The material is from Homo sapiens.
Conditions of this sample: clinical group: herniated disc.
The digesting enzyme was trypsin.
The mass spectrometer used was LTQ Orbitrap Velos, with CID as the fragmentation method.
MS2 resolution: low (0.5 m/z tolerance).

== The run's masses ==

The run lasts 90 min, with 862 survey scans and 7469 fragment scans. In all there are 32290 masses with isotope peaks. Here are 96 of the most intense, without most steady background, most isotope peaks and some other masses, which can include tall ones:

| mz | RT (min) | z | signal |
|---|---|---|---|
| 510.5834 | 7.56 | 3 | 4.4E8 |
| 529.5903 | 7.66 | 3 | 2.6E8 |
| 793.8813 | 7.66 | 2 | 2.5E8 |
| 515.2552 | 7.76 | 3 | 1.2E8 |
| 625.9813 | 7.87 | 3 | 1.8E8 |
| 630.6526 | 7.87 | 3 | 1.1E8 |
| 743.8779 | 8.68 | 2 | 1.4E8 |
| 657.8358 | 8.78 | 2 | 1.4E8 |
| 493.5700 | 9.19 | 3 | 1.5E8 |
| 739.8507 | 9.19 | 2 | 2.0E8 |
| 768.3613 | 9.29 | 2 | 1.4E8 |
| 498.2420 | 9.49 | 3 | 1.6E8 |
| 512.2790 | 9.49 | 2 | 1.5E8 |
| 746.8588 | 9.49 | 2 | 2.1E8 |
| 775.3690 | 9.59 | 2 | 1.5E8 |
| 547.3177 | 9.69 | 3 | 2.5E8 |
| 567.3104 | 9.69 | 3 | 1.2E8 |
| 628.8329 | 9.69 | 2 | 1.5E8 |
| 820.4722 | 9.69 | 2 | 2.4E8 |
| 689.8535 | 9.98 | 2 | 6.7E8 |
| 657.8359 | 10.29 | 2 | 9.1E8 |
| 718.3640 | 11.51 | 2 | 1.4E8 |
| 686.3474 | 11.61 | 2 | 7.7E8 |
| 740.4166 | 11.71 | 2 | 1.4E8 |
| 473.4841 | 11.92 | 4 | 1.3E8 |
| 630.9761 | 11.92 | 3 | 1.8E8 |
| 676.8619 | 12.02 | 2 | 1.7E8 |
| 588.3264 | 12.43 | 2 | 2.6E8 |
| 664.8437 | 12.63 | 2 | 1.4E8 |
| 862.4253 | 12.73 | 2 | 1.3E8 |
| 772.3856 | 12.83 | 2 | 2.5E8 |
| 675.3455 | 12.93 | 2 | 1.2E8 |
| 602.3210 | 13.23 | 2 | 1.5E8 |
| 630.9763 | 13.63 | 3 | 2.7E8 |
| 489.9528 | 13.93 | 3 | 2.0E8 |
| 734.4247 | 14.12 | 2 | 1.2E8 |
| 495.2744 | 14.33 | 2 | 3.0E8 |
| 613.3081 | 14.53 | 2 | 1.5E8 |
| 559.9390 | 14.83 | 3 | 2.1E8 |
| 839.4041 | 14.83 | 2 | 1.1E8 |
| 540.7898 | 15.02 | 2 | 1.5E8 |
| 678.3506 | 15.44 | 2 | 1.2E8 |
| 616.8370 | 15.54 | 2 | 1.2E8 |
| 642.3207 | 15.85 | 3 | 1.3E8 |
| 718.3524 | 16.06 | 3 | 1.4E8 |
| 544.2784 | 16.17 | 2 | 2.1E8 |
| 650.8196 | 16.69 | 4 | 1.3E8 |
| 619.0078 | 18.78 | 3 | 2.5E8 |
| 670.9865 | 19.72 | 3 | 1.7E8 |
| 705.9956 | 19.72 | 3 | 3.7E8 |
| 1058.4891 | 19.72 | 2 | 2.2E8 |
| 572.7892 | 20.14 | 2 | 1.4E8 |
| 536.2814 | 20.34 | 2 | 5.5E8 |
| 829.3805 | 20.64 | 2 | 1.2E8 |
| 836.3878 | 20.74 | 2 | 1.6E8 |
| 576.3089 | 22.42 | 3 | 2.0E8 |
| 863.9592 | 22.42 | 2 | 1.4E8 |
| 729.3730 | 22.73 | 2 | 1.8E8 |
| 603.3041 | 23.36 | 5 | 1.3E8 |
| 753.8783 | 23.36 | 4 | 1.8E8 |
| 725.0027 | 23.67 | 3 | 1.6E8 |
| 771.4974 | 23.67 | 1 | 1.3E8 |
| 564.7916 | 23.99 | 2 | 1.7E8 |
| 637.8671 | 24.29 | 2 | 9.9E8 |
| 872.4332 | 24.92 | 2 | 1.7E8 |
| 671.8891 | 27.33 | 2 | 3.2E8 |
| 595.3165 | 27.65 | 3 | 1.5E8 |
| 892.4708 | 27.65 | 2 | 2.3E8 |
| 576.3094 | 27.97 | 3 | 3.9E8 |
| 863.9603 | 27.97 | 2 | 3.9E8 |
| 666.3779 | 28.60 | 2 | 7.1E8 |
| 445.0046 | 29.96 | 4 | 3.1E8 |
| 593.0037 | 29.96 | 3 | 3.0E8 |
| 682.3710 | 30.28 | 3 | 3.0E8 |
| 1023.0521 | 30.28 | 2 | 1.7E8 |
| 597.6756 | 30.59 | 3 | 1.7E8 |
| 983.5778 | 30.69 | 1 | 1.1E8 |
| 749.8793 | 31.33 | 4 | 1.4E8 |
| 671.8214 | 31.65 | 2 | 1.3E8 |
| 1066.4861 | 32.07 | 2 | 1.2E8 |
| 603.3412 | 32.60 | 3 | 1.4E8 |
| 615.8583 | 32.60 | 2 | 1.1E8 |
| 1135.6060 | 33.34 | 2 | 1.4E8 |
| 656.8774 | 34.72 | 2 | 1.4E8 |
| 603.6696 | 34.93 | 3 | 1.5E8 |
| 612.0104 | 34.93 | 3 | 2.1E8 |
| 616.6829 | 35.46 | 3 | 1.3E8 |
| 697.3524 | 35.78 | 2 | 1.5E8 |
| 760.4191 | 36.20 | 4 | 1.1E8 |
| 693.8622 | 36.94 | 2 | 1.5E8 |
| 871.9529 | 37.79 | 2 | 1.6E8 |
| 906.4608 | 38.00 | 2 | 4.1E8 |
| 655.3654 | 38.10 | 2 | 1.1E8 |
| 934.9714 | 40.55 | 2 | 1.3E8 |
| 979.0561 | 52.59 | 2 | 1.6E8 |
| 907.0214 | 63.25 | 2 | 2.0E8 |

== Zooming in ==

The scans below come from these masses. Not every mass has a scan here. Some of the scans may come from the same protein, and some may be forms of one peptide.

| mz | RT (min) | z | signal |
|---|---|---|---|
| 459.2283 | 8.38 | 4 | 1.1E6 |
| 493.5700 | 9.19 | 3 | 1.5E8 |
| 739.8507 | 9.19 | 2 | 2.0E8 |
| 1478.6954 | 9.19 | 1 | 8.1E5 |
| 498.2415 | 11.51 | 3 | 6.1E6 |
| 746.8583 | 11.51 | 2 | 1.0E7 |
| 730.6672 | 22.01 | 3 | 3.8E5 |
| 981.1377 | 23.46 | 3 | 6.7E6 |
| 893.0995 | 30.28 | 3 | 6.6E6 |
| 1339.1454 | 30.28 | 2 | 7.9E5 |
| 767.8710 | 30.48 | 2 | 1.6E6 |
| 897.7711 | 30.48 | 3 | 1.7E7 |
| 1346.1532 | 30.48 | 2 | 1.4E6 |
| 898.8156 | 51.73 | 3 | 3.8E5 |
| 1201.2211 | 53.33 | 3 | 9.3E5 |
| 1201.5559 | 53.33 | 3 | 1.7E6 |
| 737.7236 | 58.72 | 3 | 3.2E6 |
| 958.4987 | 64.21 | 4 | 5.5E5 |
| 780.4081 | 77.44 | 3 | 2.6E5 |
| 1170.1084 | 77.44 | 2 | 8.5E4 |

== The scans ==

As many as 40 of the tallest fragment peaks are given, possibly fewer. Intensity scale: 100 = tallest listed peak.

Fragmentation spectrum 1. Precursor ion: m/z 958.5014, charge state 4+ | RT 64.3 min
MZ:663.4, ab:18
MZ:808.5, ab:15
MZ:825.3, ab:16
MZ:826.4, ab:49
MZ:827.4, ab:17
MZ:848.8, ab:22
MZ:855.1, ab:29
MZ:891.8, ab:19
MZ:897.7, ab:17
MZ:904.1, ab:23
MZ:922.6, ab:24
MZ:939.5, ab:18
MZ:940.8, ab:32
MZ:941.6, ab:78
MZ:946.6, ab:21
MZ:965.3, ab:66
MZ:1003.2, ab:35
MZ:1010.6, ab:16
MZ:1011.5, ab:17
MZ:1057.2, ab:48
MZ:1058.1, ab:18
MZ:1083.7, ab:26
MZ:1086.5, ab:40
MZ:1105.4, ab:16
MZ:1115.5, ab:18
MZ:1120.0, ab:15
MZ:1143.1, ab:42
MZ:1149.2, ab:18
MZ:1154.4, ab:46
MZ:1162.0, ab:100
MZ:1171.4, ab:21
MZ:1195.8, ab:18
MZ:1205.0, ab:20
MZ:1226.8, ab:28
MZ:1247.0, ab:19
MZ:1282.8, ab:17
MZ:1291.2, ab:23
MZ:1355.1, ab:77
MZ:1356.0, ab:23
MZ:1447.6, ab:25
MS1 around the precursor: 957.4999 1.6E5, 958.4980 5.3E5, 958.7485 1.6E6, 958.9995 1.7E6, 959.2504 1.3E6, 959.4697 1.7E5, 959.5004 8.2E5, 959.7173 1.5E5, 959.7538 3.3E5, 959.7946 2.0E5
Proposed peptide: no reliable match

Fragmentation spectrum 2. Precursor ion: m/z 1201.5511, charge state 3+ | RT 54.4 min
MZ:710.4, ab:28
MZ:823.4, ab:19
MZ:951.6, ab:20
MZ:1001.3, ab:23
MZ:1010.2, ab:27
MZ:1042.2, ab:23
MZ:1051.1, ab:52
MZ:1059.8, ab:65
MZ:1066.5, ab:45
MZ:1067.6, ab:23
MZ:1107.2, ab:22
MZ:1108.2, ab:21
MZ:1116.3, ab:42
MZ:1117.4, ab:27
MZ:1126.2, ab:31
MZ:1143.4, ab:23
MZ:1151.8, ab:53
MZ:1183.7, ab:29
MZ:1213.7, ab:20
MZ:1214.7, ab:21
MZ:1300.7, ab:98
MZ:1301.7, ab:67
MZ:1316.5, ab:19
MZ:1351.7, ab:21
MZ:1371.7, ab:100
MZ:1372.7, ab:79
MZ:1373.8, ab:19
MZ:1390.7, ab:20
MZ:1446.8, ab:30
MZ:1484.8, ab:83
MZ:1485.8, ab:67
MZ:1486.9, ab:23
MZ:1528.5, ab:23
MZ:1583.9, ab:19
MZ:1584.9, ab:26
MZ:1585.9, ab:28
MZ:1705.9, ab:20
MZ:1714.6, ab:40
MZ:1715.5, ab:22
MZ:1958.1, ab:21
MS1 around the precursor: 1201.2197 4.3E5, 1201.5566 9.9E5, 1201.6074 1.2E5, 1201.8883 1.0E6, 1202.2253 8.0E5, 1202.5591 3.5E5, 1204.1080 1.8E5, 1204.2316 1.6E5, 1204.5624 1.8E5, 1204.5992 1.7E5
Proposed peptide: YNLNFHEAQQ(deam)AC(cam)LDQDAVIASFDQLYDAWR
How sure: 20%
Could also be: YNLNFHEAQQAC(cam)LDQ(deam)DAVIASFDQLYDAWR (20%); YN(deam)LNFHEAQQAC(cam)LDQDAVIASFDQLYDAWR (15%); YNLN(deam)FHEAQQAC(cam)LDQDAVIASFDQLYDAWR (15%)
The doubt is over which residue is modified.
Source protein: Hyaluronan and proteoglycan link protein 1 (HAPLN1, P10915), if the peptide is right
Peak identities under the best match: y5 710.4 | y6 823.4 | y7 951.6 | b18-H2O++ 1051.1 | b18++ 1059.8 | y8 1066.5 | y8 isotope 1067.6 | b19++ 1116.3 | b20++ 1151.8 | y9 1213.7 | y10 1300.7 | y10 isotope 1301.7 | y11 1371.7 | y11 isotope 1372.7 | b24++ 1390.7 | y12 1484.8 | y12 isotope 1485.8 | b26++ 1528.5 | y13 1583.9 | b29-H2O++ or b14 1705.9 | b29++ 1714.6

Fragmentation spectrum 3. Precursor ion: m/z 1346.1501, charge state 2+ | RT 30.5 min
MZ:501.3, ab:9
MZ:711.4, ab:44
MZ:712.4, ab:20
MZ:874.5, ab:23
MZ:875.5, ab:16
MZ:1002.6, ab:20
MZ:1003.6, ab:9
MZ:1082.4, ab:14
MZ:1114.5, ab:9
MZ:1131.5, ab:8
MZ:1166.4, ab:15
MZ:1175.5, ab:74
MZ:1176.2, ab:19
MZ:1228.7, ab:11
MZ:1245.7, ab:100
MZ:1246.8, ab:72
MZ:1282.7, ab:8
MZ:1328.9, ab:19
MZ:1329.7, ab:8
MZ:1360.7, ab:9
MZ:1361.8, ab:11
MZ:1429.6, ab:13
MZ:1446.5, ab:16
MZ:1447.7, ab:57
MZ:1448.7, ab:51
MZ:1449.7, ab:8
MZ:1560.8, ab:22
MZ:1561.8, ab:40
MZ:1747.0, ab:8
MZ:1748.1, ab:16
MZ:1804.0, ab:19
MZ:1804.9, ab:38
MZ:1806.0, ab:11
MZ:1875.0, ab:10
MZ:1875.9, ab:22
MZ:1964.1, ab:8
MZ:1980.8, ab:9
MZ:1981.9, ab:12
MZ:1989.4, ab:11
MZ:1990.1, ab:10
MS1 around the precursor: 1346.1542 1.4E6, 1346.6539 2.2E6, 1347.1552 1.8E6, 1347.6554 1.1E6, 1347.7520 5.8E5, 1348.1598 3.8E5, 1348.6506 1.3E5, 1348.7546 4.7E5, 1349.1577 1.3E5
Proposed peptide: GGLDWC(pam)NAGWLSDGSVQYPITKPR
How sure: 85%
Could also be: none
Source protein: Hyaluronan and proteoglycan link protein 1 (HAPLN1, P10915)
Peak identities: y4 501.3 | y6 711.4 | y6 isotope 712.4 | y7 874.5 | y7 isotope 875.5 | y8 1002.6 | y8 isotope 1003.6 | y19++ 1082.4 | b10-NH3 1114.5 | b10 1131.5 | y20++ 1175.5 | y11-NH3 1228.7 | y11 1245.7 | y11 isotope 1246.8 | y12 1360.7 | b13-NH3 1429.6 | b13 1446.5 | y13 1447.7 | y13 isotope 1448.7 | y14 1560.8 | y15 1747.0 | y16 1804.0 | y17 1875.0 | b18 1980.8 | b18 isotope 1981.9

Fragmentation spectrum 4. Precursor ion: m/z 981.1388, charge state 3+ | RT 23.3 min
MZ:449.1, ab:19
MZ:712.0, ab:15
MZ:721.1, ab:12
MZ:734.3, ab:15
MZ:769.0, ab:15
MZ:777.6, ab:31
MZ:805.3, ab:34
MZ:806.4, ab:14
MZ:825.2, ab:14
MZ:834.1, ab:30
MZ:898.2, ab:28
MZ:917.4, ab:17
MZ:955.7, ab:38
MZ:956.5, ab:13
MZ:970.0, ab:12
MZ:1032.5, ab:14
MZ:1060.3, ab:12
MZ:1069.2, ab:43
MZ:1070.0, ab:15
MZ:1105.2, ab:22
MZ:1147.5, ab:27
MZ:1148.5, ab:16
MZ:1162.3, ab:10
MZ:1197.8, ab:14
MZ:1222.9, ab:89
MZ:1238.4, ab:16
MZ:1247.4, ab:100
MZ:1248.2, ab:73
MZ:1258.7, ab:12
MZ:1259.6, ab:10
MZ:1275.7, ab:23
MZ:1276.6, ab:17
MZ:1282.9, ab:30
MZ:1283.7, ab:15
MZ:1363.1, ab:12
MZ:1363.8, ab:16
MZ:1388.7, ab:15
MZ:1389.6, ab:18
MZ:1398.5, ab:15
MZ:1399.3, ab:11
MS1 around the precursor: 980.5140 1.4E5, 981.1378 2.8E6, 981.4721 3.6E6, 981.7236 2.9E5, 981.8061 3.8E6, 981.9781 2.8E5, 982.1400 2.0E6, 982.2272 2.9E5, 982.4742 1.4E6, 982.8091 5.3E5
Proposed peptide: TPGAVNAC(pam)HLSC(cam)SALLQDNIADAVAC(cam)AK
How sure: 45%
Could also be: none
Source protein: Lysozyme C (LYZ, P61626), if the peptide is right
Peak identities: y4 449.1 | b14-H2O++ 712.0 | b14++ 721.1 | y7 734.3 | b15++ 777.6 | y8 805.3 | y8 isotope 806.4 | b16-H2O++ 825.2 | b16++ 834.1 | b17++ 898.2 | b18++ 955.7 | y10 1032.5 | b20++ 1069.2 | y11 1147.5 | y11 isotope 1148.5 | b22++ 1162.3 | b23++ 1197.8 | b24++ 1247.4 | y23++ 1258.7 | y12 1275.7 | y12 isotope 1276.6 | b25++ 1282.9 | b26++ or y26-H2O++ 1363.1 | y13 1388.7 | b27++ 1398.5

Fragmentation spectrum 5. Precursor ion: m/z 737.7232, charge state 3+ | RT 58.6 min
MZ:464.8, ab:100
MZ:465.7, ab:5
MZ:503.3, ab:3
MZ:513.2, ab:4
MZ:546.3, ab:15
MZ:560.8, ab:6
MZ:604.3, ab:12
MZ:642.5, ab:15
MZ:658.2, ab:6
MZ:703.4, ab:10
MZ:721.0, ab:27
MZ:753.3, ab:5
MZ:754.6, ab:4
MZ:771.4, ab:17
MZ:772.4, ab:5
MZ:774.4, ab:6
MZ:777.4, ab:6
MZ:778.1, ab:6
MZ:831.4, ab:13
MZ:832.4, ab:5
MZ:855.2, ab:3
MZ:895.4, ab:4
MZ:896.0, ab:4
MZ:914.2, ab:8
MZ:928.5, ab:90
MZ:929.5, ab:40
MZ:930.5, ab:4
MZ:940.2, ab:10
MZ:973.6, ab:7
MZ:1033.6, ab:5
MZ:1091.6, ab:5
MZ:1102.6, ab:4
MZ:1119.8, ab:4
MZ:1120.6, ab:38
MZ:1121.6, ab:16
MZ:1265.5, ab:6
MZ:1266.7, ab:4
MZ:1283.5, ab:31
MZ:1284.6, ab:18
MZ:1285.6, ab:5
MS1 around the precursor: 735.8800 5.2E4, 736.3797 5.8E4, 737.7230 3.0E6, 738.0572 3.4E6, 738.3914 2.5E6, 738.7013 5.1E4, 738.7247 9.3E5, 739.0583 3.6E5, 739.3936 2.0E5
Proposed peptide: ATLVC(cam)LISDFYPGAVTVAWK
How sure: 99%
Could also be: none
Source protein: Immunoglobulin lambda-1 light chain (P0DOX8) (or a close relative)
Peak identities: y9++ 464.8 | y4 503.3 | y10++ 546.3 | b10++ 560.8 | y5 604.3 | b11++ 642.5 | y6 703.4 | y13++ 721.0 | b7-H2O 753.3 | b7 771.4 | b7 isotope 772.4 | y7 774.4 | y14++ 777.4 | y8 831.4 | y8 isotope 832.4 | y16++ 914.2 | y9 928.5 | y9 isotope 929.5 | b18++ 940.2 | b9 973.6 | y10 1091.6 | b10-H2O 1102.6 | b10 1120.6 | b10 isotope 1121.6 | b11-H2O 1265.5 | b11-H2O isotope 1266.7 | b11 1283.5 | b11 isotope 1284.6

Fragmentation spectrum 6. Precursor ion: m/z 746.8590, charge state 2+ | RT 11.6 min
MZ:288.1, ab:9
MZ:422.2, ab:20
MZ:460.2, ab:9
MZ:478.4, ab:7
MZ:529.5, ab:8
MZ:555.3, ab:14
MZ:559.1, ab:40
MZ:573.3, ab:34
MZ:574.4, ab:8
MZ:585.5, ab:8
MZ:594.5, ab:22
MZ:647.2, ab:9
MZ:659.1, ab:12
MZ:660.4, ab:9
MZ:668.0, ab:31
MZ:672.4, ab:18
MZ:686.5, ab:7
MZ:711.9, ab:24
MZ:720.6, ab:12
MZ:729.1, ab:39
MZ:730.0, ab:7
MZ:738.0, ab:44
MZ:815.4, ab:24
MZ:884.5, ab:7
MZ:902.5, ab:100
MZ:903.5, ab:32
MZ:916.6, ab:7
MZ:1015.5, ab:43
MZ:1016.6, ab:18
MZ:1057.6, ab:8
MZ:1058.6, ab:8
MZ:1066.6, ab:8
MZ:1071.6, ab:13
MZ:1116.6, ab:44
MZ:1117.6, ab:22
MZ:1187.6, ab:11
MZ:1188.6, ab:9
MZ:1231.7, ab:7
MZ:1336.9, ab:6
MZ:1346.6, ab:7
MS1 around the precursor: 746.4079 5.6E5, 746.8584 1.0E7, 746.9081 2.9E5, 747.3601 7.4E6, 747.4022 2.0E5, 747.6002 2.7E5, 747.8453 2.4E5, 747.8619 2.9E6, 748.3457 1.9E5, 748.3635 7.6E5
Proposed peptide: GTFATLSE(me)LHC(cam)DK
How sure: 90%
Could also be: none
Source protein: Hemoglobin subunit beta (HBB, P68871) (or a close relative)
Peak identities: b3-H2O 288.1 | y3 422.2 | b5-H2O 460.2 | b5 478.4 | y9++ or y4 559.1 | b6-H2O 573.3 | b6-H2O isotope 574.4 | y10-H2O++ 585.5 | y10++ 594.5 | y11-H2O++ 659.1 | b7-H2O 660.4 | y11++ 668.0 | y5 672.4 | parent-H2O++ 738.0 | y6 815.4 | y7-H2O 884.5 | y7 902.5 | y7 isotope 903.5 | b9-H2O 916.6 | y8 1015.5 | y8 isotope 1016.6 | b10 1071.6 | y9 1116.6 | y9 isotope 1117.6 | y10 1187.6 | y10 isotope 1188.6 | b11 1231.7 | b12 1346.6

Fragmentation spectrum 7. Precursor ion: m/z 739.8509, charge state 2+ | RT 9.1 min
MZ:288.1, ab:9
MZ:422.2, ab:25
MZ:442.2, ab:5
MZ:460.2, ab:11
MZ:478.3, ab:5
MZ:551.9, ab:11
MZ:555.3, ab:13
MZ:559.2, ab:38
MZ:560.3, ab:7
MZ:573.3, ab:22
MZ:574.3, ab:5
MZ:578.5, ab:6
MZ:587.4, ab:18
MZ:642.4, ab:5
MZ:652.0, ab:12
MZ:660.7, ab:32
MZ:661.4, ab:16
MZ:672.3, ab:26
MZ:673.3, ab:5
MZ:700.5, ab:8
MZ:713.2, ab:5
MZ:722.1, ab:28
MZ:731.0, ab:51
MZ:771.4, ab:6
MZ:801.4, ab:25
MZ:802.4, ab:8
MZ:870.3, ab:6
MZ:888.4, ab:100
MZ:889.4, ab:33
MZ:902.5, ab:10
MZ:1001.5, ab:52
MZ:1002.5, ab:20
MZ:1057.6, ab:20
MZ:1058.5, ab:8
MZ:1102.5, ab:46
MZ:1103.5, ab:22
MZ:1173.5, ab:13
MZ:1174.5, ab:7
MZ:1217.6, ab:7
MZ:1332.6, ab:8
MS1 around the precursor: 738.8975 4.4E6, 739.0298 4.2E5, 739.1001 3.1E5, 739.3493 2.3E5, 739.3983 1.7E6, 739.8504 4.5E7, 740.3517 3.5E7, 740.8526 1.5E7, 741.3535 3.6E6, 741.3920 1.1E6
Relative to scan 6, the neutral mass is about 14.02 Da lighter. The peaks in common include scan 6's b5, y3 and y5. Moved by the same mass: that scan's b10 to 1057.6, b11 to 1217.6, b12 to 1332.6, y6 to 801.4, y7 to 888.4.
Proposed peptide: GTFATLSELHC(cam)DK
How sure: 99%
Could also be: none
Source protein: Hemoglobin subunit beta (HBB, P68871) (or a close relative)
Peak identities: b3-H2O 288.1 | y3 422.2 | b5-H2O 460.2 | b5 478.3 | y9++ 551.9 | y4 559.2 | y4 isotope 560.3 | b6-H2O 573.3 | y10-H2O++ 578.5 | y10++ 587.4 | y11-H2O++ 652.0 | y11++ 660.7 | y5 672.3 | y5 isotope 673.3 | parent-H2O++ 731.0 | y6 801.4 | y6 isotope 802.4 | y7-H2O 870.3 | y7 888.4 | y7 isotope 889.4 | b9-H2O 902.5 | y8 1001.5 | y8 isotope 1002.5 | b10 1057.6 | b10 isotope 1058.5 | y9 1102.5 | y9 isotope 1103.5 | y10 1173.5 | y10 isotope 1174.5 | b11 1217.6 | b12 1332.6

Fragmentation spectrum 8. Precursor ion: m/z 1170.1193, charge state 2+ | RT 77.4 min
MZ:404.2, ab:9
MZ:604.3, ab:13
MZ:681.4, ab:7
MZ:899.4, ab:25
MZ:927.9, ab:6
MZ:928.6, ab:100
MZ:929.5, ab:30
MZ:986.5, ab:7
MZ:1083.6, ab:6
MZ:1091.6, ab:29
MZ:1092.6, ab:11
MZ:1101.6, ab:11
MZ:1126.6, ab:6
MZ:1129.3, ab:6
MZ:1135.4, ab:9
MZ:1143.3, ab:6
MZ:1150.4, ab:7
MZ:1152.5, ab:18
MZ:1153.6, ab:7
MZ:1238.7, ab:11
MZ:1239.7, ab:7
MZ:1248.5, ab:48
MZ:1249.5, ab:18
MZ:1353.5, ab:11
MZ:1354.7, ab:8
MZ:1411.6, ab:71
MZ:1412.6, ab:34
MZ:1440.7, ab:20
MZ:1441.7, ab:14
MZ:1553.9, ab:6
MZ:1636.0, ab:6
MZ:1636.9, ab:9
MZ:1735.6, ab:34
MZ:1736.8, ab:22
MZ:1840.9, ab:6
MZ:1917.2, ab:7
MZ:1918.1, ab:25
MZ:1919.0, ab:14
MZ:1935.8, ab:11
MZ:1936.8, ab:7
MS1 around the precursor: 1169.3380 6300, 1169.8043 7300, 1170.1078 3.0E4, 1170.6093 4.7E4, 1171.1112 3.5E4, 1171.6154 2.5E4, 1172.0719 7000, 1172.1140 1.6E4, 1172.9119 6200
Relative to scan 5, the neutral mass is about 128.08 Da heavier. Recurring here: that scan's y5, y9 and y10. Moved by the same mass: that scan's b7 to 899.4 (b8 here), b9 to 1101.6 (b10 here), b10 to 1248.5 (b11 here), b11 to 1411.6 (b12 here).
Proposed peptide: KATLVC(cam)LISDFYPGAVTVAWK
How sure: 90%
Could also be: none
Source protein: Immunoglobulin lambda-1 light chain (P0DOX8) (or a close relative)
Peak identities: y3 404.2 | y5 604.3 | b8 899.4 | y9 928.6 | y9 isotope 929.5 | b9 986.5 | b10-H2O 1083.6 | y10 1091.6 | y10 isotope 1092.6 | b10 1101.6 | y11 1238.7 | y11 isotope 1239.7 | b11 1248.5 | b11 isotope 1249.5 | y12 1353.5 | y12 isotope 1354.7 | b12 1411.6 | b12 isotope 1412.6 | y13 1440.7 | y13 isotope 1441.7 | y14 1553.9 | b15 1636.9 | b16 1735.6 | b16 isotope 1736.8 | b18-H2O 1918.1 | b18 1935.8 | b18 isotope 1936.8

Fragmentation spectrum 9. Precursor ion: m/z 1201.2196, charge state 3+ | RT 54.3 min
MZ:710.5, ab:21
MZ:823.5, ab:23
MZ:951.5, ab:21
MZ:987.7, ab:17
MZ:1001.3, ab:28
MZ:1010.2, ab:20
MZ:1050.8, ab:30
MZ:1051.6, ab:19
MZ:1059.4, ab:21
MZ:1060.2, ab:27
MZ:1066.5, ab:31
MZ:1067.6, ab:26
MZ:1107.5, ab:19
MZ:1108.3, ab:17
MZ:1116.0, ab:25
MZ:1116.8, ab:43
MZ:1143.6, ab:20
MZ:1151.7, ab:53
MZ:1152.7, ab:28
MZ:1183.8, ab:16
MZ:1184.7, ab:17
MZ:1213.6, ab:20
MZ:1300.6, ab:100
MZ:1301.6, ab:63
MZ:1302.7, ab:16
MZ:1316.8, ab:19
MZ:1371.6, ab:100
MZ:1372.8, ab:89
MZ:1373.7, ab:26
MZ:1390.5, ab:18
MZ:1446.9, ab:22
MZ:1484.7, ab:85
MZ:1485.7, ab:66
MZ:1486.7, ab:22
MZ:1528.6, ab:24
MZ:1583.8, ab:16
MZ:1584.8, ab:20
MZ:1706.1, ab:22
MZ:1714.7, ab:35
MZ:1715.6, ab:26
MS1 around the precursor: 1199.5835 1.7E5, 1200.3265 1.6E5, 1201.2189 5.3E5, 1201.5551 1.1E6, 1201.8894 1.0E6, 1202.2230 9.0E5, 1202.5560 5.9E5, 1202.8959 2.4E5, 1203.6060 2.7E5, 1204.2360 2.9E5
Proposed peptide: YNLNFHEAQQAC(cam)LDQDAVIASFDQLYDAWR
How sure: 90%
Could also be: none
Source protein: Hyaluronan and proteoglycan link protein 1 (HAPLN1, P10915)
Peak identities: y5 710.5 | y6 823.5 | y7 951.5 | b17++ 1010.2 | b18++ 1059.4 | y8 1066.5 | y8 isotope 1067.6 | b19++ 1116.0 | y19++ 1143.6 | b20++ 1151.7 | y9 1213.6 | y10 1300.6 | y10 isotope 1301.6 | b11 1316.8 | y11 1371.6 | y11 isotope 1372.8 | b24++ 1390.5 | b25++ 1446.9 | y12 1484.7 | y12 isotope 1485.7 | b26++ 1528.6 | y13 1583.8 | y13 isotope 1584.8 | b29++ 1714.7

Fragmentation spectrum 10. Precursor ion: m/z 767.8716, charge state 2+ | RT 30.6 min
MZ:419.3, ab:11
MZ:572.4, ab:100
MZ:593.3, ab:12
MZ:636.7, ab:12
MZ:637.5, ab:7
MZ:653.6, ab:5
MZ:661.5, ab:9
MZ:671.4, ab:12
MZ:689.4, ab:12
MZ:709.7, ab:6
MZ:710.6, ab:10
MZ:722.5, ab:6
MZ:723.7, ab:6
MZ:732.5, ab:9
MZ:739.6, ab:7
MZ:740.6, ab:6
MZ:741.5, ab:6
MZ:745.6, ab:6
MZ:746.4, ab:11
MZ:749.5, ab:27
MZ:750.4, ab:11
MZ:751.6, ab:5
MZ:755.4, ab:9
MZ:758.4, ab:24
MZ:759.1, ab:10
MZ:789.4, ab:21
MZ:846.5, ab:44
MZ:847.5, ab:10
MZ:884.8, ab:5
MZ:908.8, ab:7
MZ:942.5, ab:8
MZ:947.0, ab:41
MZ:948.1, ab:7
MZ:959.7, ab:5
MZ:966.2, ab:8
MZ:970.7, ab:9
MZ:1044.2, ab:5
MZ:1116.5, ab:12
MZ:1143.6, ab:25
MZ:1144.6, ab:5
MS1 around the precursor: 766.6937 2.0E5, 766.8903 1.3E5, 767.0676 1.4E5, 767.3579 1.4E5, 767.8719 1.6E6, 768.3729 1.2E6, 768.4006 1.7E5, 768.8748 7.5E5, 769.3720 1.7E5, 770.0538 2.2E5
Proposed peptide: DFEPSLGPVC(pam)PFR
How sure: 90%
Could also be: none
Source protein: Decorin (DCN, P07585)
Peak identities: y3 419.3 | y10++ 572.4 | y4 593.3 | b6-H2O 671.4 | b6 689.4 | y12++ 710.6 | b7 746.4 | parent-H2O++ 759.1 | y6 789.4 | y7 846.5 | y7 isotope 847.5 | b9 942.5 | b10 1116.5 | y10 1143.6 | y10 isotope 1144.6

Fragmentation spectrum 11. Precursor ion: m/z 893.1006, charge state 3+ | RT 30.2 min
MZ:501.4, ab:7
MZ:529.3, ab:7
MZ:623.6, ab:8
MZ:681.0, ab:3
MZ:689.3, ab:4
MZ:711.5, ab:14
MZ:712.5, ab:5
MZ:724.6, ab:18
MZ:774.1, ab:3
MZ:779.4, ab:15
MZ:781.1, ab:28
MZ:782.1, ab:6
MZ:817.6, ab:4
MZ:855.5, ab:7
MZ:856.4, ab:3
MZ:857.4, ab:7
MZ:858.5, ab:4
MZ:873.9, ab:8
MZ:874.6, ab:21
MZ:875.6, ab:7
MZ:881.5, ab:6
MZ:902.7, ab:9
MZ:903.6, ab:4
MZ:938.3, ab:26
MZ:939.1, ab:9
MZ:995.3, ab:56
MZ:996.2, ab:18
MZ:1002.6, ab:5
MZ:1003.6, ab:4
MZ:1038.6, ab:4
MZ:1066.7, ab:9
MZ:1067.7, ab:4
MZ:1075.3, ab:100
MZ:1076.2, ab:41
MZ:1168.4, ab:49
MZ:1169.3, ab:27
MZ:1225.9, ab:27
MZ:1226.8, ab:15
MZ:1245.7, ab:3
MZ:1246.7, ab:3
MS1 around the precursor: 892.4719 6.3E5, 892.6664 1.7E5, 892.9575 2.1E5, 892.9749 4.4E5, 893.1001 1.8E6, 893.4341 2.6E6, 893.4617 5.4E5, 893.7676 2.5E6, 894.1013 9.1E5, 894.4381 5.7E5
Compared with scan 3, the neutral mass is about 14.01 Da lighter. Shared peaks include scan 3's y4, y6, y7, y8 and y11. Moved by the same mass, divided by the ion's charge: scan 3's y19++ to 1075.3, y20++ to 1168.4.
Proposed peptide: GGLDWC(cam)NAGWLSDGSVQYPITKPR
How sure: 99%
Could also be: none
Source protein: Hyaluronan and proteoglycan link protein 1 (HAPLN1, P10915)
Peak identities: y4 501.4 | b5 529.3 | y11++ 623.6 | y12++ 681.0 | b6 689.3 | y6 711.5 | y6 isotope 712.5 | y13++ 724.6 | y20+++ 779.4 | y14++ 781.1 | b8-NH3 857.4 | b8-NH3 isotope 858.5 | y15++ 873.9 | y7 874.6 | y7 isotope 875.6 | y16++ or b17++ 902.7 | y17++ 938.3 | y18++ 995.3 | y8 1002.6 | y8 isotope 1003.6 | y19++ 1075.3 | y20++ 1168.4 | y21++ 1225.9 | y11 1245.7 | y11 isotope 1246.7

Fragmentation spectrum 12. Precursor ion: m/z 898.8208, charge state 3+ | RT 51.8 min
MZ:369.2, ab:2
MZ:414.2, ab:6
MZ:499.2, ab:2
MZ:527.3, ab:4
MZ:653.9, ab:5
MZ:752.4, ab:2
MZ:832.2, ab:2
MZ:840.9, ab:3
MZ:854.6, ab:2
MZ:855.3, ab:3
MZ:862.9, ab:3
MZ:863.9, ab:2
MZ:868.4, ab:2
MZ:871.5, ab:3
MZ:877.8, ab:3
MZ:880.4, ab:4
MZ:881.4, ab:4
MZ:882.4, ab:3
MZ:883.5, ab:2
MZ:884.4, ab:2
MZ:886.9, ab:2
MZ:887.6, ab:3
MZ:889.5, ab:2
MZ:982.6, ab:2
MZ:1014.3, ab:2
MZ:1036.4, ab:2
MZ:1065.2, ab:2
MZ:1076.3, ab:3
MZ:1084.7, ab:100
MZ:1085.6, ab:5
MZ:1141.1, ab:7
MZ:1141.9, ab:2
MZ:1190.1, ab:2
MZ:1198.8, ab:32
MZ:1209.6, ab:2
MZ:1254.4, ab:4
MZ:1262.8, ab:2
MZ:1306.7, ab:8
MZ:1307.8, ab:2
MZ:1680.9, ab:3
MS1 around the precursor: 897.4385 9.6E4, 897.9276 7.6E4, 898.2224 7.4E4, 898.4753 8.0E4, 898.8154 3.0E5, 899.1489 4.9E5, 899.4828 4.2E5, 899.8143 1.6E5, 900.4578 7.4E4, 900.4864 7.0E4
Proposed peptide: (cam)-LQDIPYNIFNLPNIVELSVGHNK
How sure: 35%
Could also be: none
Source protein: Osteomodulin (OMD, Q99983), if the peptide is right
Peak identities: b3 414.2 | b4 527.3 | y12++ 653.9 | y15++ 840.9 | y9 982.6 | y18++ 1036.4 | y19++ 1084.7 | y20++ 1141.1 | y21++ 1198.8 | y11 1209.6 | y12 1306.7 | y12 isotope 1307.8 | y15 1680.9

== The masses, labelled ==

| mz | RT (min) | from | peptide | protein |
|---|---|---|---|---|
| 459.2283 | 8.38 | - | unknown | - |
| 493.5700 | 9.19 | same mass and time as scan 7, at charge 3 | GTFATLSELHC(cam)DK | HBB (or a close relative) |
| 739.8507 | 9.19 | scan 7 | GTFATLSELHC(cam)DK | HBB (or a close relative) |
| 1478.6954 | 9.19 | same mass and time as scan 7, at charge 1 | GTFATLSELHC(cam)DK | HBB (or a close relative) |
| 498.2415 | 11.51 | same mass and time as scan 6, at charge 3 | GTFATLSE(me)LHC(cam)DK | HBB (or a close relative) |
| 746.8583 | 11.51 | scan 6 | GTFATLSE(me)LHC(cam)DK | HBB (or a close relative) |
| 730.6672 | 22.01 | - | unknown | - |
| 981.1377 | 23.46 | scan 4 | TPGAVNAC(pam)HLSC(cam)SALLQDNIADAVAC(cam)AK (only a guess) | LYZ, if the peptide is right |
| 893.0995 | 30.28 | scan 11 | GGLDWC(cam)NAGWLSDGSVQYPITKPR | HAPLN1 |
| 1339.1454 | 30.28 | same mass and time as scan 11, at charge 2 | GGLDWC(cam)NAGWLSDGSVQYPITKPR | HAPLN1 |
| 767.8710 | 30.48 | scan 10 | DFEPSLGPVC(pam)PFR | DCN |
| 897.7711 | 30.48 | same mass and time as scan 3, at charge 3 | GGLDWC(pam)NAGWLSDGSVQYPITKPR | HAPLN1 |
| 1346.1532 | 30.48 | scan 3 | GGLDWC(pam)NAGWLSDGSVQYPITKPR | HAPLN1 |
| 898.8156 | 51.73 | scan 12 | (cam)-LQDIPYNIFNLPNIVELSVGHNK (only a guess) | OMD, if the peptide is right |
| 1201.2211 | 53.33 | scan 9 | YNLNFHEAQQAC(cam)LDQDAVIASFDQLYDAWR | HAPLN1 |
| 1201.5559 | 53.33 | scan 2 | YNLNFHEAQQ(deam)AC(cam)LDQDAVIASFDQLYDAWR (only a guess) | HAPLN1, if the peptide is right |
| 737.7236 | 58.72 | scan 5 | ATLVC(cam)LISDFYPGAVTVAWK | Immunoglobulin lambda-1 light chain (P0DOX8) (or a close relative) |
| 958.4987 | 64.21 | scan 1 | unknown | - |
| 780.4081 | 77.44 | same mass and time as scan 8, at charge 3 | KATLVC(cam)LISDFYPGAVTVAWK | Immunoglobulin lambda-1 light chain (P0DOX8) (or a close relative) |
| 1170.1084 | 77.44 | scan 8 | KATLVC(cam)LISDFYPGAVTVAWK | Immunoglobulin lambda-1 light chain (P0DOX8) (or a close relative) |

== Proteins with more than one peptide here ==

- Scans 3, 9 and 11: 2 peptides of Hyaluronan and proteoglycan link protein 1 (HAPLN1, P10915). These scans cover residues 170-223 of its 354 residues. Scan 2 may belong here too.
- Scans 5 and 8: 2 peptides of Immunoglobulin lambda-1 light chain (P0DOX8). These scans cover residues 133-153 of its 216 residues. Each could also come from a close relative.